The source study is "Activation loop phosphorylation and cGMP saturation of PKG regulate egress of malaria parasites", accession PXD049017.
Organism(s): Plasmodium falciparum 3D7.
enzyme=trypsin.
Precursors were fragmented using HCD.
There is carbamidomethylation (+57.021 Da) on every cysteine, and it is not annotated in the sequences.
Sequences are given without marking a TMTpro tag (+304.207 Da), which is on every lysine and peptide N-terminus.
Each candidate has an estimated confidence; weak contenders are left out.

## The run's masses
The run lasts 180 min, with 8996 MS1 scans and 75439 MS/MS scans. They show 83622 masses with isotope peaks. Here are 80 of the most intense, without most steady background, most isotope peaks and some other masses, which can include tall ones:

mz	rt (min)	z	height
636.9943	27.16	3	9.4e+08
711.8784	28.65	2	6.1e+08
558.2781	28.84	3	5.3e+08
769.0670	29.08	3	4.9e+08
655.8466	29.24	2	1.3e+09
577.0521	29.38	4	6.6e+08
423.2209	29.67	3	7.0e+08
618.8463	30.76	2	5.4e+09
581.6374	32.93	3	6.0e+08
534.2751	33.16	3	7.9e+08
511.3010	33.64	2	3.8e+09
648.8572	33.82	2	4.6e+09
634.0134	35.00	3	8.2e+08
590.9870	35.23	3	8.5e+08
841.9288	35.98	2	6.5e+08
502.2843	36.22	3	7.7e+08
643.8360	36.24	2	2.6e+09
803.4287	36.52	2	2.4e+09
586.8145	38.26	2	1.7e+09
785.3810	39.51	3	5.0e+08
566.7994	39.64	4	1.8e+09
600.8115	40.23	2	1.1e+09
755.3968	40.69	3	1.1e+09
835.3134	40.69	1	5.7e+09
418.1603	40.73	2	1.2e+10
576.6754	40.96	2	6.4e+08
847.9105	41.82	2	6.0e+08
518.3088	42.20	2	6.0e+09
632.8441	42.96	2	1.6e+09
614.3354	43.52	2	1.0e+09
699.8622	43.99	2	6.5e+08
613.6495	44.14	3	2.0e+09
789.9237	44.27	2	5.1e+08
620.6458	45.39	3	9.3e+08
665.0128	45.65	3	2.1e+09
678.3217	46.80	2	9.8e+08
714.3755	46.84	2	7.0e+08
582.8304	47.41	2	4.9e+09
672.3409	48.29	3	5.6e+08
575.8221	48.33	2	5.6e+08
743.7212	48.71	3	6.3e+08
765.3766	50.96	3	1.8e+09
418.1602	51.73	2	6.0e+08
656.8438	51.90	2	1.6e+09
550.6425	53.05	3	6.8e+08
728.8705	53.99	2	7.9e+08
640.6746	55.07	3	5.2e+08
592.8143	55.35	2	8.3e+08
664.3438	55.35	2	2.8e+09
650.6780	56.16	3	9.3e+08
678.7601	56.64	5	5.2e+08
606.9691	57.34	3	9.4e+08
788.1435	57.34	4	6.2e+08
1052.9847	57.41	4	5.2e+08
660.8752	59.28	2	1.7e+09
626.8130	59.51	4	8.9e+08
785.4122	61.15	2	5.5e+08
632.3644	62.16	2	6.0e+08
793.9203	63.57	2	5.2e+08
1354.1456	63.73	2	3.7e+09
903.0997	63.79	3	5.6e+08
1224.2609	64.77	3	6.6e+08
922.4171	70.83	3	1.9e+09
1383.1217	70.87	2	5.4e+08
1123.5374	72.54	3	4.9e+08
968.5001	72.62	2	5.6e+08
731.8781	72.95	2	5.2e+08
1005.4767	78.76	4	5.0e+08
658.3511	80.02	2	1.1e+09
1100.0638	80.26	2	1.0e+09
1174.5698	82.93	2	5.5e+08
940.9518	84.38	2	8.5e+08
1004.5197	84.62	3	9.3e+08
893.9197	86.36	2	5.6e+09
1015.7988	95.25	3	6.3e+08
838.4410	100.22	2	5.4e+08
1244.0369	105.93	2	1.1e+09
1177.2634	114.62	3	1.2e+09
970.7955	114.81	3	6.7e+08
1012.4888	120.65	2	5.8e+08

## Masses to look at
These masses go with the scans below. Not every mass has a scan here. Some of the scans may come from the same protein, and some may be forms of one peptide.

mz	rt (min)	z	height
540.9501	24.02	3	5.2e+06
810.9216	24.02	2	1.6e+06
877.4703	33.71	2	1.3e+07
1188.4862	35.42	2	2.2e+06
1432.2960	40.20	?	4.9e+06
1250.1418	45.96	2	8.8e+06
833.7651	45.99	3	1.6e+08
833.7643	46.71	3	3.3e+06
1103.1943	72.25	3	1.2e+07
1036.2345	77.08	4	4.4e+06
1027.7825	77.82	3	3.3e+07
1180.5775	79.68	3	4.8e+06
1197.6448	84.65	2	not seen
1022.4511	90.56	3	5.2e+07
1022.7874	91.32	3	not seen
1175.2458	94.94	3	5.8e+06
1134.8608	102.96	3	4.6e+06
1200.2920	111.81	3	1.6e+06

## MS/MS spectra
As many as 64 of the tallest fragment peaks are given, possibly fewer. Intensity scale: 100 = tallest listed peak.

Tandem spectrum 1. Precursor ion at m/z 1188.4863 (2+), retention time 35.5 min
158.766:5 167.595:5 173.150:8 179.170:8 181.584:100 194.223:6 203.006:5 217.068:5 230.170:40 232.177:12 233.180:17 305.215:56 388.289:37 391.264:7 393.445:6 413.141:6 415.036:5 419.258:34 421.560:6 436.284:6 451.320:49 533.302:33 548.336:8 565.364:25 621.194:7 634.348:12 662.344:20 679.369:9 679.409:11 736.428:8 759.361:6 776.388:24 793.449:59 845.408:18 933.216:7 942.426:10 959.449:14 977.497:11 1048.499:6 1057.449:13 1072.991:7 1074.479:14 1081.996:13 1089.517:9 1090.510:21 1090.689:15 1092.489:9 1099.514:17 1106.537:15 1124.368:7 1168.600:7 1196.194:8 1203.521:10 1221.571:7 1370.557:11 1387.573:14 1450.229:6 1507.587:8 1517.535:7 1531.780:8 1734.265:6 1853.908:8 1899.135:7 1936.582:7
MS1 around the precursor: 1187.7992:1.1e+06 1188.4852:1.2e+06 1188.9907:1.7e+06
Peak identities: 451.320: y1, 565.364: y2, 679.409: y3, 736.428: y4, 793.449: y5, 419.258: b1, 533.302: b2, 662.344: b3, 776.388: b4, 548.336: y2-17, 977.497: y7-98, 1106.537: y8-98, 1221.571: y9-98, 759.361: b4-17, 845.408: b5-98, 959.449: b6-98, 1074.479: b7-98, 1203.521: b8-98, 391.264: a1, 634.348: a3, 305.215: cleaved tag
Top candidate: NNENS[Phospho]NDES[Phospho]DGGNNK
ID confidence: 99%

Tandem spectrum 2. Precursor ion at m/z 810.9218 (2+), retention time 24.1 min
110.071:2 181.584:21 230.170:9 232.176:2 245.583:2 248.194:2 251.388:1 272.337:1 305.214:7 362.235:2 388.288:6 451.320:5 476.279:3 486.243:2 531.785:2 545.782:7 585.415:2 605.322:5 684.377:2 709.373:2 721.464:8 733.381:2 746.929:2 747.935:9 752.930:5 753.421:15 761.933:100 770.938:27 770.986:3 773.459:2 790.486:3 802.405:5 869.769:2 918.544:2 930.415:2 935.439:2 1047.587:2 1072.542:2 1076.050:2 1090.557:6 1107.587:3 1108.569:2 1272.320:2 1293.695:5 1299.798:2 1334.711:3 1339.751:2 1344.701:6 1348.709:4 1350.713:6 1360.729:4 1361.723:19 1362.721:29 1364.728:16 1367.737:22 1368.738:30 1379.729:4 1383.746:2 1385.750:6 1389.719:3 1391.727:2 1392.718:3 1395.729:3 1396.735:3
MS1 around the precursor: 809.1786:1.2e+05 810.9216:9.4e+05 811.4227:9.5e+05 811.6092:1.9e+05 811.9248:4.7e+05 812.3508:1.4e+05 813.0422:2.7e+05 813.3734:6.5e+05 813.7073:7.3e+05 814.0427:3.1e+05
Peak identities: 451.320: y1, 721.464: y4, 362.235: b1, 476.279: b2, 605.322: b3, 733.381: b4, 790.486: y5-98, 918.544: y6-98, 1047.587: y7-98, 1072.542: b8-98, 761.933: precursor-98^2, 802.405: precursor-17^2, 305.214: cleaved tag
Top candidate: GNEQS[Phospho]GGRK
ID confidence: 99%

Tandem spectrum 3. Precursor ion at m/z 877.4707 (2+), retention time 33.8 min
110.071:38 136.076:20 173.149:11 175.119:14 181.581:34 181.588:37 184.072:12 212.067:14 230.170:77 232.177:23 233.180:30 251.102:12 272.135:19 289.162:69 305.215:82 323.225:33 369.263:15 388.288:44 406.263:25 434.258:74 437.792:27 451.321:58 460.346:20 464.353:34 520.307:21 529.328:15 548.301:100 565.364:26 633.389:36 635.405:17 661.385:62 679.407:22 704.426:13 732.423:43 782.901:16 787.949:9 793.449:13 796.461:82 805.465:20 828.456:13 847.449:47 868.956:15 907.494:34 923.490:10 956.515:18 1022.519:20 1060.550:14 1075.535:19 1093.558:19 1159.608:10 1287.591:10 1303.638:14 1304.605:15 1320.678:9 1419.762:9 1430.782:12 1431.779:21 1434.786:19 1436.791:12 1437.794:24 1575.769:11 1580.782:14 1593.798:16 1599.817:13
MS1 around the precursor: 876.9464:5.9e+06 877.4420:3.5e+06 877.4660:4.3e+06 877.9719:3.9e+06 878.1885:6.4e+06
Peak identities: 451.321: y1, 565.364: y2, 679.407: y3, 793.449: y4, 907.494: y5, 1022.519: y6, 1093.558: y7, 1320.678: y9, 434.258: b1, 548.301: b2, 661.385: b3, 732.423: b4, 847.449: b5, 1075.535: b7, 406.263: a1, 520.307: a2, 633.389: a3, 704.426: a4, 868.956: precursor-17^2, 305.215: cleaved tag
Top candidate: ENLADNNNNK
ID confidence: 99%

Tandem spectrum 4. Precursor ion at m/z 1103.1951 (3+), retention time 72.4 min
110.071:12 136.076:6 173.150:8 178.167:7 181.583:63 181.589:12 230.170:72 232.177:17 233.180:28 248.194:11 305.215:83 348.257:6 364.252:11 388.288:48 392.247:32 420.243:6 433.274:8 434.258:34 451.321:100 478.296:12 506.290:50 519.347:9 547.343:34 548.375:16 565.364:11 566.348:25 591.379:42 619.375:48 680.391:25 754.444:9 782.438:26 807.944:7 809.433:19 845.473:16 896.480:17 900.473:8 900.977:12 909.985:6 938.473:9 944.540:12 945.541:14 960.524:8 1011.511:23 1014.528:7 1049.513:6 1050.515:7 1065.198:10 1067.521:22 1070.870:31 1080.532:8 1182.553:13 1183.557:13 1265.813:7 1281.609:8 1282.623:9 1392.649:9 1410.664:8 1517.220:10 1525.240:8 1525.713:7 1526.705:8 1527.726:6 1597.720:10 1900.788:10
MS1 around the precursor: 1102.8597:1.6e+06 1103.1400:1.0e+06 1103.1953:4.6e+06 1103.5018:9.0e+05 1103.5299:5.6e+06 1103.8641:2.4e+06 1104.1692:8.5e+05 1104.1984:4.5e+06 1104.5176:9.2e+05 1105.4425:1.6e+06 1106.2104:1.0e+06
Peak identities: 451.321: y1, 566.348: y2, 680.391: y3, 809.433: y4, 938.473: y5, 1067.521: y6, 1182.553: y7, 1281.609: y8, 1410.664: y9, 392.247: b1, 506.290: b2, 619.375: b3, 782.438: b4, 896.480: b5, 1011.511: b6, 1049.513: y6-18, 1392.649: y9-18, 1080.532: b7-98, 900.473: b11-98^2, 1014.528: b13-98^2, 364.252: a1, 478.296: a2, 591.379: a3, 754.444: a4, 136.076: imm(Y), 305.215: cleaved tag, 900.977: b11-98^2+i, 1050.515: y6-18+i, 1183.557: y7+i, 1282.623: y8+i
Top candidate: SNIYNDS[Phospho]TKADEVDEEENDK
ID confidence: 85%
Competing matches: SNIYNDST[Phospho]KADEVDEEENDK (10%)

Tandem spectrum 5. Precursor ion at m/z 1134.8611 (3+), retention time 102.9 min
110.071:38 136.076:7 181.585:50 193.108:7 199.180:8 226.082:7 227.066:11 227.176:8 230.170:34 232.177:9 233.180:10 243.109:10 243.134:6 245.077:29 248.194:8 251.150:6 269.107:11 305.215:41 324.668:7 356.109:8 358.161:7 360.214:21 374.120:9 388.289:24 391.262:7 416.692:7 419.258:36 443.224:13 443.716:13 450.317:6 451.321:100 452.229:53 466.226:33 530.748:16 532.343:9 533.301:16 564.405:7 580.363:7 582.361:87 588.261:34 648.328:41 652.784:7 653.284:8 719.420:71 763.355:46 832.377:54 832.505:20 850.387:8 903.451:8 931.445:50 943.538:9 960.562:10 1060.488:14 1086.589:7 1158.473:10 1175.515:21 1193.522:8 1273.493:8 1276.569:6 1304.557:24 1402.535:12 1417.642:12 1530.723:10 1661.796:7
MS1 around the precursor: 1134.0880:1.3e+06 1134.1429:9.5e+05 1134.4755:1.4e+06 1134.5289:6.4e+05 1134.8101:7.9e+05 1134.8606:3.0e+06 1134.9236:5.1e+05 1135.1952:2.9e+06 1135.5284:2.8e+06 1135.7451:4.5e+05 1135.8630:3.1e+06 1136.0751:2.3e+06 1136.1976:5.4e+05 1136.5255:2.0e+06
Peak identities: 451.321: y1, 582.361: y2, 719.420: y3, 360.214: y3^2, 832.505: y4, 960.562: y5, 1661.796: y11, 419.258: b1, 533.301: b2, 648.328: b3, 763.355: b4, 1158.473: b7, 1273.493: b8, 1402.535: b9, 943.538: y5-17, 832.377: b5-98, 931.445: b6-98, 1060.488: b7-98, 1175.515: b8-98, 1304.557: b9-98, 1417.642: b10-98, 1530.723: b11-98, 391.262: a1, 199.180: int LL-28, 227.066: int ED-18, 227.176: int LL, 243.109: int NQ, 243.134: int EL, 245.077: int ED, 251.150: int LH, 269.107: int HM, 356.109: int EDE-18, 358.161: int DEL, 374.120: int EDE, 110.071: imm(H), 305.215: cleaved tag
Top candidate: NNDDS[Phospho]VEDELLLNQNDDDQLHMK
ID confidence: 99%

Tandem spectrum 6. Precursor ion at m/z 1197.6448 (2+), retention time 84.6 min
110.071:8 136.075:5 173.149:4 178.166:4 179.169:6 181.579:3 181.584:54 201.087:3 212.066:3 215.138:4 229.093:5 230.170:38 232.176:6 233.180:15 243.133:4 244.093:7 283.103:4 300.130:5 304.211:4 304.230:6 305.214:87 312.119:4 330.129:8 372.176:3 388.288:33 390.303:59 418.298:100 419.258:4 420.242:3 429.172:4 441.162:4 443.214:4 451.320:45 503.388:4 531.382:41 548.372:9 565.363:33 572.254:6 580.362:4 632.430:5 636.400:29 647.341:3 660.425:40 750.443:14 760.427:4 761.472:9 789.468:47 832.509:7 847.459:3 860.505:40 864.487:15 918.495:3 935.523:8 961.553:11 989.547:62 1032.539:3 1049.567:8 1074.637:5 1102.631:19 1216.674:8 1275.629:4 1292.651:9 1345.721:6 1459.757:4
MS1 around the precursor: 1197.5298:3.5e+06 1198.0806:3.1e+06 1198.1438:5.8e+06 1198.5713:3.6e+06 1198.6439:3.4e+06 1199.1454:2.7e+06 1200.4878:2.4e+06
Peak identities: 451.320: y1, 565.363: y2, 636.400: y3, 750.443: y4, 864.487: y5, 935.523: y6, 1049.567: y7, 1292.651: y9, 418.298: b1, 531.382: b2, 660.425: b3, 789.468: b4, 860.505: b5, 989.547: b6, 1102.631: b7, 1216.674: b8, 1345.721: b9, 1459.757: b10, 847.459: y5-17, 918.495: y6-17, 1032.539: y7-17, 1275.629: y9-17, 390.303: a1, 503.388: a2, 632.430: a3, 761.472: a4, 832.509: a5, 961.553: a6, 1074.637: a7, 201.087: int EA, 215.138: int LE-28, 229.093: int NN, 243.133: int LE, 244.093: int NE, 300.130: int NAN, 312.119: int EEA-18, 330.129: int EEA, 372.176: int LEE, 429.172: int NENA, 443.214: int LEEA, 305.214: cleaved tag
Top candidate: ILEEAEINENANNANK
ID confidence: 99%

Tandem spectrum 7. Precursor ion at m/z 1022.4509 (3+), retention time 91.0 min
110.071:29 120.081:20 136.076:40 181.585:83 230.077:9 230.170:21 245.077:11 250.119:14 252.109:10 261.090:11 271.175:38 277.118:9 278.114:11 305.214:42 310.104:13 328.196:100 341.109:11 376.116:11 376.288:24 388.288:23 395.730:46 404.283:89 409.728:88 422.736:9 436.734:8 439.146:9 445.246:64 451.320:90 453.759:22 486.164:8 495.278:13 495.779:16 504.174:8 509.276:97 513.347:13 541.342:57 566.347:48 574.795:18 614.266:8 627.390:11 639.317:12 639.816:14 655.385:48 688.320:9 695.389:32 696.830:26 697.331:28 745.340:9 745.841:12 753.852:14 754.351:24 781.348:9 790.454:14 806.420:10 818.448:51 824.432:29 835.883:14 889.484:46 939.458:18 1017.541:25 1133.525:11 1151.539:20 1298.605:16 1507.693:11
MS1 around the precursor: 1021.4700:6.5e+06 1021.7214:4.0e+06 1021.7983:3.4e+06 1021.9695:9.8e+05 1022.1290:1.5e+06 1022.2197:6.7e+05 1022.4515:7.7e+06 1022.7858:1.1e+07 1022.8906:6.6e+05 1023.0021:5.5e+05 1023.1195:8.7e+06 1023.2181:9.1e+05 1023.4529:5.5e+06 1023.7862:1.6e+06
Peak identities: 451.320: y1, 566.347: y2, 695.389: y3, 824.432: y4, 939.458: y5, 404.283: b1, 541.342: b2, 271.175: b2^2, 655.385: b3, 328.196: b3^2, 818.448: b4, 409.728: b4^2, 889.484: b5, 445.246: b5^2, 1017.541: b6, 509.276: b6^2, 574.795: b7^2, 639.317: b8^2, 696.830: b9^2, 753.852: b10^2, 806.420: y4-18, 1151.539: y7-98, 1298.605: y8-98, 436.734: b5-17^2, 688.320: b9-17^2, 745.340: b10-17^2, 376.288: a1, 513.347: a2, 627.390: a3, 790.454: a4, 230.077: int DN, 245.077: int ED, 250.119: int NY-28, 252.109: int HN, 261.090: int ME, 277.118: int FE, 278.114: int NY, 376.116: int MED, 504.174: int QMED, 110.071: imm(H), 120.081: imm(F), 136.076: imm(Y), 305.214: cleaved tag, 639.816: b8^2+i, 697.331: b9^2+i, 745.841: b10-17^2+i, 754.351: b10^2+i
Top candidate: VHNYAQMEDNYFET[Phospho]DEEDK
ID confidence: 95%

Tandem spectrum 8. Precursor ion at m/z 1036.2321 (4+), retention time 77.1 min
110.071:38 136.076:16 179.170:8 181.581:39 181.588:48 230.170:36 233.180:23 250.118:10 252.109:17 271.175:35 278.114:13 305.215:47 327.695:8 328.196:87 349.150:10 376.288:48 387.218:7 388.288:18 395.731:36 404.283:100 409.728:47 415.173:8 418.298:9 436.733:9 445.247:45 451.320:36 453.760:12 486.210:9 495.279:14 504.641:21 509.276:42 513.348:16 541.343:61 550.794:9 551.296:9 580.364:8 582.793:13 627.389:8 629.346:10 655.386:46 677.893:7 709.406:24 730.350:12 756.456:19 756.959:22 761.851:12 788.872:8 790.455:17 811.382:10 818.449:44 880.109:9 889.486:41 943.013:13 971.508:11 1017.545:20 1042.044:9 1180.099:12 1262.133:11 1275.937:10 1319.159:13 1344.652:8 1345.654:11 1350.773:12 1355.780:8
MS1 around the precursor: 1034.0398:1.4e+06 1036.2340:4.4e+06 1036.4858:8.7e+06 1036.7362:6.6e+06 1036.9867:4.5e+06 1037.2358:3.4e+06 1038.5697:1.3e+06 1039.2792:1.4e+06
Compared with scan 7, this peptide measures about 1076.57 Da heavier. Recurring here: scan 7's b3^2, b4, b4^2, b5, b5^2, b6, b6^2 and y1.
Peak identities: 451.320: y1, 580.364: y2, 709.406: y3, 756.456: y7^2, 504.641: y7^3, 943.013: y10^2, 404.283: b1, 541.343: b2, 271.175: b2^2, 655.386: b3, 328.196: b3^2, 818.449: b4, 409.728: b4^2, 889.486: b5, 445.247: b5^2, 1017.545: b6, 509.276: b6^2, 582.793: b7^2, 761.851: b10^2, 1042.044: y12-98^2, 1180.099: y14-98^2, 436.733: b5-17^2, 1344.652: b9-64, 376.288: a1, 513.348: a2, 627.389: a3, 790.455: a4, 250.118: int NY-28, 252.109: int HN, 278.114: int NY, 349.150: int NYA, 415.173: int HNY, 486.210: int HNYA, 110.071: imm(H), 136.076: imm(Y), 305.215: cleaved tag, 756.959: y7^2+i, 1345.654: b9-64+i
Top candidate: VHNYAQM[Oxidation]EDNYFET[Phospho]DEEDKRVDEEK
ID confidence: 95%

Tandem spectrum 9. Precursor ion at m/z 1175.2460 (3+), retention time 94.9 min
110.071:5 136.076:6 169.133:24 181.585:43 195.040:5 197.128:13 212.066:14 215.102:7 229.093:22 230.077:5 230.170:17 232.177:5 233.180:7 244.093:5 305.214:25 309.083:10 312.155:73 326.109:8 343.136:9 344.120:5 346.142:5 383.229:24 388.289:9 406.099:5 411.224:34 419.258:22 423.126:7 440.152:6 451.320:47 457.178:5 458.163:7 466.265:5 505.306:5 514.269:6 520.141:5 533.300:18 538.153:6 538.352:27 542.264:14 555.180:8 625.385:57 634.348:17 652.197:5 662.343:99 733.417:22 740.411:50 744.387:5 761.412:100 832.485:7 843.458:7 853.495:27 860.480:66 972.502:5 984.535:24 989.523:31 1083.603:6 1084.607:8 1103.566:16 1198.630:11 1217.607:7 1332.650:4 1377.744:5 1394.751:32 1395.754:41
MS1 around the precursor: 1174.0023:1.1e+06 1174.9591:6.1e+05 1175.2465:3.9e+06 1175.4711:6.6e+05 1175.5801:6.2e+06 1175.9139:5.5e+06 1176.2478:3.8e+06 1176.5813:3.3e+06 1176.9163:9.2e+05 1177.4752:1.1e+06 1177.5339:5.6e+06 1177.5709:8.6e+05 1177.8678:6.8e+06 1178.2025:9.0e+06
Peak identities: 451.320: y1, 538.352: y2, 625.385: y3, 740.411: y4, 853.495: y5, 984.535: y6, 1083.603: y7, 1198.630: y8, 1394.751: y10, 419.258: b1, 533.300: b2, 662.343: b3, 761.412: b4, 860.480: b5, 989.523: b6, 1103.566: b7, 1217.607: b8, 744.387: b4-17, 843.458: b5-17, 972.502: b6-17, 505.306: a2, 634.348: a3, 733.417: a4, 832.485: a5, 169.133: int PV-28, 197.128: int PV, 215.102: int VD, 229.093: int NN, 230.077: int ND, 244.093: int NE, 312.155: int PVD, 343.136: int NNN, 344.120: int NND, 346.142: int DVM, 411.224: int PVDV, 457.178: int NNNN, 458.163: int NNND, 542.264: int PVDVM, 305.214: cleaved tag, 1395.754: y10+i
Top candidate: NNEVVENNNNDNNNNIPVDVMIDSSK
ID confidence: 99%

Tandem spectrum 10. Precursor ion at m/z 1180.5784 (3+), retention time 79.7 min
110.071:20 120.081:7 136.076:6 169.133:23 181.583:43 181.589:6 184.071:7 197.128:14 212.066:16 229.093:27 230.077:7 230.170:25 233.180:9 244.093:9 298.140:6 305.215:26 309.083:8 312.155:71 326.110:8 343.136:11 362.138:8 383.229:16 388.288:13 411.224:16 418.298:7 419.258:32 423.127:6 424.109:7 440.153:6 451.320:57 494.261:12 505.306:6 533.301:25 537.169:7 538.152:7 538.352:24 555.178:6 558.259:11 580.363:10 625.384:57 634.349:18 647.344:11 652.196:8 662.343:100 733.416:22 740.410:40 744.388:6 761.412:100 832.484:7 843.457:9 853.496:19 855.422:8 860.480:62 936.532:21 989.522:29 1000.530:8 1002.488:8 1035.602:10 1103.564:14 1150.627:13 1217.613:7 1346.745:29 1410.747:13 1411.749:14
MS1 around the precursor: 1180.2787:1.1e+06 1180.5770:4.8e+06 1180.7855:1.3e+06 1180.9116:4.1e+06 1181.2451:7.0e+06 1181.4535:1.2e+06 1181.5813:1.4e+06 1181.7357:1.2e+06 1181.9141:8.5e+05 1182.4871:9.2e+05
Against scan 9, this peptide measures about 16.00 Da heavier. The peaks in common include scan 9's b6, b7, b8, y1, y2, y3, y4 and y5. Shifted by that mass: that scan's y6 to 1000.530, y10 to 1410.747.
Peak identities: 451.320: y1, 538.352: y2, 625.384: y3, 740.410: y4, 853.496: y5, 1000.530: y6, 1410.747: y10, 419.258: b1, 533.301: b2, 662.343: b3, 761.412: b4, 860.480: b5, 989.522: b6, 1103.564: b7, 1217.613: b8, 936.532: y6-64, 1035.602: y7-64, 1150.627: y8-64, 1346.745: y10-64, 744.388: b4-17, 843.457: b5-17, 505.306: a2, 634.349: a3, 733.416: a4, 832.484: a5, 169.133: int PV-28, 197.128: int PV, 229.093: int NN, 230.077: int ND, 244.093: int NE, 312.155: int PVD, 343.136: int NNN, 362.138: int DVM[Oxidation], 411.224: int PVDV, 558.259: int PVDVM[Oxidation], 305.215: cleaved tag, 1411.749: y10+i
Top candidate: NNEVVENNNNDNNNNIPVDVM[Oxidation]IDSSK
ID confidence: 99%

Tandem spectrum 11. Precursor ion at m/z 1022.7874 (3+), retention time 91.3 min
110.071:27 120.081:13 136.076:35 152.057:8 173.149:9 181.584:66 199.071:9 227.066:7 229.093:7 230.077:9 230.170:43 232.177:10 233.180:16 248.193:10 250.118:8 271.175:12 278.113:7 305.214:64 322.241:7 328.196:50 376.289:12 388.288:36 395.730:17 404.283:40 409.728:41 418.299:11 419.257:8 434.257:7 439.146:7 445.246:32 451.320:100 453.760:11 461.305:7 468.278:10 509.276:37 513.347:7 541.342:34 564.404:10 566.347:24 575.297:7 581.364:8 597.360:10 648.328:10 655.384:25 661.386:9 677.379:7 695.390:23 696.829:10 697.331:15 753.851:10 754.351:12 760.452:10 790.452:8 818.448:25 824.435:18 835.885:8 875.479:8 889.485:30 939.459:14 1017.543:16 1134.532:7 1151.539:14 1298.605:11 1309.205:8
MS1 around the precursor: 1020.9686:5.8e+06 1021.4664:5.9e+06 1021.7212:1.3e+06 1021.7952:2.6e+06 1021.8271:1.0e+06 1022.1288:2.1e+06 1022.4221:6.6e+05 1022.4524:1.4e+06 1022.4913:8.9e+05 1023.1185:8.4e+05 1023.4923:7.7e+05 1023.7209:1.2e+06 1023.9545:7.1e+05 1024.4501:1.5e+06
Peak identities: 451.320: y1, 566.347: y2, 695.390: y3, 824.435: y4, 939.459: y5, 404.283: b1, 541.342: b2, 271.175: b2^2, 655.384: b3, 328.196: b3^2, 818.448: b4, 409.728: b4^2, 889.485: b5, 445.246: b5^2, 1017.543: b6, 509.276: b6^2, 696.829: b9^2, 753.851: b10^2, 677.379: y3-18, 1151.539: y7-98, 1298.605: y8-98, 376.289: a1, 513.347: a2, 790.452: a4, 230.077: int DN, 250.118: int NY-28, 278.113: int NY, 110.071: imm(H), 120.081: imm(F), 136.076: imm(Y), 305.214: cleaved tag, 697.331: b9^2+i, 754.351: b10^2+i
Top candidate: VHNYAQMEDNYFET[Phospho]DEEDK as its M+1 isotope
ID confidence: 90%
Competing matches: VHNYAQMEDNY[Phospho]FETDEEDK as its M+1 isotope (5%)

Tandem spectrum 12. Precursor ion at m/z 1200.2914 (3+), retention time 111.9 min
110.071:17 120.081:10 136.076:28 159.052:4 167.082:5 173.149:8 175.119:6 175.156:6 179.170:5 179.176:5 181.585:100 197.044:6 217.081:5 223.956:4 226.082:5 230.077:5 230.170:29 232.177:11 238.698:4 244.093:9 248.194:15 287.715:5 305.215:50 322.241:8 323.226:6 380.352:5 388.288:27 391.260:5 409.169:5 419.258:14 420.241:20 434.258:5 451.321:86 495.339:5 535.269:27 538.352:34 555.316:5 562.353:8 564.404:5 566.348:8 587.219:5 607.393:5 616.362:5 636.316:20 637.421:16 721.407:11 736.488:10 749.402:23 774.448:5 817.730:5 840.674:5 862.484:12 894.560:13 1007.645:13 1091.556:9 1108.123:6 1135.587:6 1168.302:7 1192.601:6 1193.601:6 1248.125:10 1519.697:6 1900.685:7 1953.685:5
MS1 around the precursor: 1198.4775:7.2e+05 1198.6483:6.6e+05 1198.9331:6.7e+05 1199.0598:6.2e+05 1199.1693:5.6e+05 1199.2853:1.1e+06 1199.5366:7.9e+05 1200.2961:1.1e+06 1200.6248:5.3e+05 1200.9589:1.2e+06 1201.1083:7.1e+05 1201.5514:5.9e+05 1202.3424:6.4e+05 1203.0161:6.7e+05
Peak identities: 451.321: y1, 538.352: y2, 637.421: y3, 736.488: y4, 894.560: y6, 1007.645: y7, 420.241: b1, 535.269: b2, 636.316: b3, 749.402: b4, 862.484: b5, 1091.556: b7, 1192.601: b8, 721.407: a4, 226.082: int EGG-18, 244.093: int EGG, 305.215: cleaved tag, 1193.601: b8+i
Top candidate: DDTLINDTIGKEDEEGGT[Phospho]IGTVVSK
ID confidence: 90%
Competing matches: DDTLINDT[Phospho]IGKEDEEGGTIGTVVSK (10%)

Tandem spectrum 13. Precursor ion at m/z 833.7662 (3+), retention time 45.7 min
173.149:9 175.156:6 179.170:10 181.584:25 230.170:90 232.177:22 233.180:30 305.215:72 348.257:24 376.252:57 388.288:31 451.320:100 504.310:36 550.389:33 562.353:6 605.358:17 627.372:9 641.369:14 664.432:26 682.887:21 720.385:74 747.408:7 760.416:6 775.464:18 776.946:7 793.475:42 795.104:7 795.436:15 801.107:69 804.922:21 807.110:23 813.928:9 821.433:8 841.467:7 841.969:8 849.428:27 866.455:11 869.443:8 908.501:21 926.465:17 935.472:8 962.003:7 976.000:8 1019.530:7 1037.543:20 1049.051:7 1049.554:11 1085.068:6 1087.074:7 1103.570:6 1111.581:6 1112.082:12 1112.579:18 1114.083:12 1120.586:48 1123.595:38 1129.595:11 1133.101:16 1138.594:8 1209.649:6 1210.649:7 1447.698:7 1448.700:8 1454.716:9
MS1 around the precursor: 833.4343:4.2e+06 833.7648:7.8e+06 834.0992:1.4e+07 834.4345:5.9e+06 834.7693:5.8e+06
Peak identities: 451.320: y1, 550.389: y2, 664.432: y3, 793.475: y4, 908.501: y5, 1037.543: y6, 376.252: b1, 504.310: b2, 605.358: b3, 720.385: b4, 849.428: b5, 641.369: b6^2, 775.464: y4-18, 1019.530: y6-18, 1120.586: y7-98, 776.946: y8-98^2, 841.467: y9-98^2, 682.887: b7-98^2, 747.408: b8-98^2, 804.922: b9-98^2, 869.443: b10-98^2, 926.465: b11-98^2, 976.000: b12-98^2, 348.257: a1, 821.433: a5, 801.107: precursor-98^3, 562.353: int EK, 305.215: cleaved tag, 841.969: y9-98^2+i
Top candidate: AQTDEKT[Phospho]EDENVK
ID confidence: 99%

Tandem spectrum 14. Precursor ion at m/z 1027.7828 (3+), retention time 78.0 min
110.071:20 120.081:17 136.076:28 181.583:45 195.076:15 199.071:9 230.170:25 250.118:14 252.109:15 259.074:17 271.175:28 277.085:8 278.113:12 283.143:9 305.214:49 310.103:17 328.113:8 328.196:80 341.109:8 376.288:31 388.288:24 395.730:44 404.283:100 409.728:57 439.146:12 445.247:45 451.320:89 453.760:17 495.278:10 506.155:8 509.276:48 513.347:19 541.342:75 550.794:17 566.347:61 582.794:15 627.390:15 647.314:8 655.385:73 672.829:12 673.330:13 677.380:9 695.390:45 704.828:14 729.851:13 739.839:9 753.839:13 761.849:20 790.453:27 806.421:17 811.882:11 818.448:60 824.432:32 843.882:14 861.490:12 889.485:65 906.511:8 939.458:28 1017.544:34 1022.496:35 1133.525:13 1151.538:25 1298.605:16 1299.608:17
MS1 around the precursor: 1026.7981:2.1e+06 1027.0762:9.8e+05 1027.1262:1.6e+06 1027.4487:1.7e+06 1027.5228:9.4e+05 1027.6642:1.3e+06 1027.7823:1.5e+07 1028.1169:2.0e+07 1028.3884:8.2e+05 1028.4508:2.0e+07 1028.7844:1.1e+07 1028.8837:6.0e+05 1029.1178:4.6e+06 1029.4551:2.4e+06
Against scan 7, the neutral mass is about 16.00 Da heavier. Shared peaks include scan 7's b5^2, b6, b6^2, y1, y2, y3, y4 and y5. Moved by the same mass, divided by the ion's charge: that scan's b7^2 to 582.794, b8^2 to 647.314, b9^2 to 704.828, b10^2 to 761.849.
Peak identities: 451.320: y1, 566.347: y2, 695.390: y3, 824.432: y4, 939.458: y5, 404.283: b1, 541.342: b2, 271.175: b2^2, 655.385: b3, 328.196: b3^2, 818.448: b4, 409.728: b4^2, 889.485: b5, 445.247: b5^2, 1017.544: b6, 509.276: b6^2, 582.794: b7^2, 647.314: b8^2, 704.828: b9^2, 761.849: b10^2, 677.380: y3-18, 806.421: y4-18, 1022.496: y6-98, 1151.538: y7-98, 1298.605: y8-98, 376.288: a1, 513.347: a2, 627.390: a3, 790.453: a4, 861.490: a5, 250.118: int NY-28, 252.109: int HN, 259.074: int M[Oxidation]E-18, 277.085: int M[Oxidation]E, 278.113: int NY, 506.155: int M[Oxidation]EDN, 110.071: imm(H), 120.081: imm(F), 136.076: imm(Y), 305.214: cleaved tag, 1299.608: y8-98+i
Top candidate: VHNYAQM[Oxidation]EDNYFET[Phospho]DEEDK
ID confidence: 99%

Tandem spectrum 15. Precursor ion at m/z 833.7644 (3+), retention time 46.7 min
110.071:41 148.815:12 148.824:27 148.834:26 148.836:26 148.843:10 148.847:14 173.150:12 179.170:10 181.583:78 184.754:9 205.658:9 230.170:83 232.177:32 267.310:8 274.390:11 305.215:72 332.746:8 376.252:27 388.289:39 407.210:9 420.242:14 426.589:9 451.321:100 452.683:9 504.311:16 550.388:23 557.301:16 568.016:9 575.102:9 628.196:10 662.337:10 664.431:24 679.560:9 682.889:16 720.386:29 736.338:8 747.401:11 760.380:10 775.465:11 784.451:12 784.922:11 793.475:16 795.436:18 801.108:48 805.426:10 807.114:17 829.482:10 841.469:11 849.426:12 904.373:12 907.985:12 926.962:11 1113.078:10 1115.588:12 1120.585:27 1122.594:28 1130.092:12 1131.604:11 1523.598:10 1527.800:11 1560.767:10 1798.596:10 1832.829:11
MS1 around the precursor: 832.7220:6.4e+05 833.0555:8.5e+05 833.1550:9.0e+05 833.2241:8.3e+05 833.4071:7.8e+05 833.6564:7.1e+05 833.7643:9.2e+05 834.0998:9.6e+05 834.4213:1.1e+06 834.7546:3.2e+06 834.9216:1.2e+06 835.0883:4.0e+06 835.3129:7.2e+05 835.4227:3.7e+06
The same precursor as scan 13. Shared peaks include scan 13's b1, b2, b4, b5, y1, y2, y3 and y4.
Peak identities: 451.321: y1, 550.388: y2, 664.431: y3, 793.475: y4, 376.252: b1, 504.311: b2, 720.386: b4, 849.426: b5, 775.465: y4-18, 1120.585: y7-98, 841.469: y9-98^2, 682.889: b7-98^2, 801.108: precursor-98^3, 305.215: cleaved tag
Top candidate: AQTDEKT[Phospho]EDENVK
ID confidence: 99%

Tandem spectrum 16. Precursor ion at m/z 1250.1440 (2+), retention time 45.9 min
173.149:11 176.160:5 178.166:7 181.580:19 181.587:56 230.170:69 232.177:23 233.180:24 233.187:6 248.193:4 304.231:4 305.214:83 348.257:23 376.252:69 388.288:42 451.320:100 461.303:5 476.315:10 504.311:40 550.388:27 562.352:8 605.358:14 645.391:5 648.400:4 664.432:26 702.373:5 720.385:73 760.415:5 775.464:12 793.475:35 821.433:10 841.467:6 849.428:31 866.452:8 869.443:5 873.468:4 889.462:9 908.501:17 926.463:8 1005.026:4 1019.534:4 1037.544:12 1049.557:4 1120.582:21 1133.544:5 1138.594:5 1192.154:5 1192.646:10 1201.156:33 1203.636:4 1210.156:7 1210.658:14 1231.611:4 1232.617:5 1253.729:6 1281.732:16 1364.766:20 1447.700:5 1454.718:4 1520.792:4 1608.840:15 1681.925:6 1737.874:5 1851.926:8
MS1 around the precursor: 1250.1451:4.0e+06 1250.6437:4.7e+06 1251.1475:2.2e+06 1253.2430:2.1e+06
Same neutral mass as scan 15, at another charge. The peaks in common include scan 15's b1, b2, b4, b5, y1, y2, y3 and y4.
Peak identities: 451.320: y1, 550.388: y2, 664.432: y3, 793.475: y4, 908.501: y5, 1037.544: y6, 376.252: b1, 504.311: b2, 605.358: b3, 720.385: b4, 849.428: b5, 1281.732: b6, 775.464: y4-18, 1019.534: y6-18, 1120.582: y7-98, 1681.925: y9-98, 841.467: y9-98^2, 702.373: b4-18, 1364.766: b7-98, 1608.840: b9-98, 1737.874: b10-98, 869.443: b10-98^2, 1851.926: b11-98, 926.463: b11-98^2, 348.257: a1, 476.315: a2, 821.433: a5, 1253.729: a6, 1201.156: precursor-98^2, 562.352: int EK, 305.214: cleaved tag
Top candidate: AQTDEKT[Phospho]EDENVK
ID confidence: 99%

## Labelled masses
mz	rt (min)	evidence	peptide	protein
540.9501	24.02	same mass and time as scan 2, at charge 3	GNEQS[Phospho]GGRK	Chromodomain-helicase-DNA-binding protein 1 homolog, putative (Q8IJG6)
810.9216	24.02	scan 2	GNEQS[Phospho]GGRK	Chromodomain-helicase-DNA-binding protein 1 homolog, putative (Q8IJG6)
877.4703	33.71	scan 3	ENLADNNNNK	Chromodomain-helicase-DNA-binding protein 1 homolog, putative (Q8IJG6)
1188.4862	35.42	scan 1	NNENS[Phospho]NDES[Phospho]DGGNNK	Chromodomain-helicase-DNA-binding protein 1 homolog, putative (Q8IJG6)
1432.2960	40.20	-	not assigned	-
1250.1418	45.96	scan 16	AQTDEKT[Phospho]EDENVK	Chromodomain-helicase-DNA-binding protein 1 homolog, putative (Q8IJG6)
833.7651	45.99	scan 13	AQTDEKT[Phospho]EDENVK	Chromodomain-helicase-DNA-binding protein 1 homolog, putative (Q8IJG6)
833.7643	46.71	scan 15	AQTDEKT[Phospho]EDENVK	Chromodomain-helicase-DNA-binding protein 1 homolog, putative (Q8IJG6)
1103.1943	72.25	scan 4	SNIYNDS[Phospho]TKADEVDEEENDK (site uncertain)	Chromodomain-helicase-DNA-binding protein 1 homolog, putative (Q8IJG6)
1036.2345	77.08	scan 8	VHNYAQM[Oxidation]EDNYFET[Phospho]DEEDKRVDEEK	Chromodomain-helicase-DNA-binding protein 1 homolog, putative (Q8IJG6)
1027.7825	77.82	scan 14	VHNYAQM[Oxidation]EDNYFET[Phospho]DEEDK	Chromodomain-helicase-DNA-binding protein 1 homolog, putative (Q8IJG6)
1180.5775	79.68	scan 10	NNEVVENNNNDNNNNIPVDVM[Oxidation]IDSSK	Chromodomain-helicase-DNA-binding protein 1 homolog, putative (Q8IJG6)
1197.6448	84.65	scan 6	ILEEAEINENANNANK	Chromodomain-helicase-DNA-binding protein 1 homolog, putative (Q8IJG6)
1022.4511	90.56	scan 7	VHNYAQMEDNYFET[Phospho]DEEDK	Chromodomain-helicase-DNA-binding protein 1 homolog, putative (Q8IJG6)
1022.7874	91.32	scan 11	VHNYAQMEDNYFET[Phospho]DEEDK as its M+1 isotope (site uncertain)	Chromodomain-helicase-DNA-binding protein 1 homolog, putative (Q8IJG6)
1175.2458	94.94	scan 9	NNEVVENNNNDNNNNIPVDVMIDSSK	Chromodomain-helicase-DNA-binding protein 1 homolog, putative (Q8IJG6)
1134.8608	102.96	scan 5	NNDDS[Phospho]VEDELLLNQNDDDQLHMK	Chromodomain-helicase-DNA-binding protein 1 homolog, putative (Q8IJG6)
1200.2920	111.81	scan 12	DDTLINDTIGKEDEEGGT[Phospho]IGTVVSK (site uncertain)	Chromodomain-helicase-DNA-binding protein 1 homolog, putative (Q8IJG6)

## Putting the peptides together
- Scans 1, 2, 3, 4, 5, 6, 7, 8, 9, 10, 11, 12, 13, 14, 15 and 16: 11 peptides of Chromodomain-helicase-DNA-binding protein 1 homolog, putative (PF3D7_1023900, Q8IJG6). These scans cover residues 928-952, 1083-1092, 1833-1848, 1915-1934, 2190-2214, 2265-2302, 2378-2416 and 2503-2511 of its 3328 residues.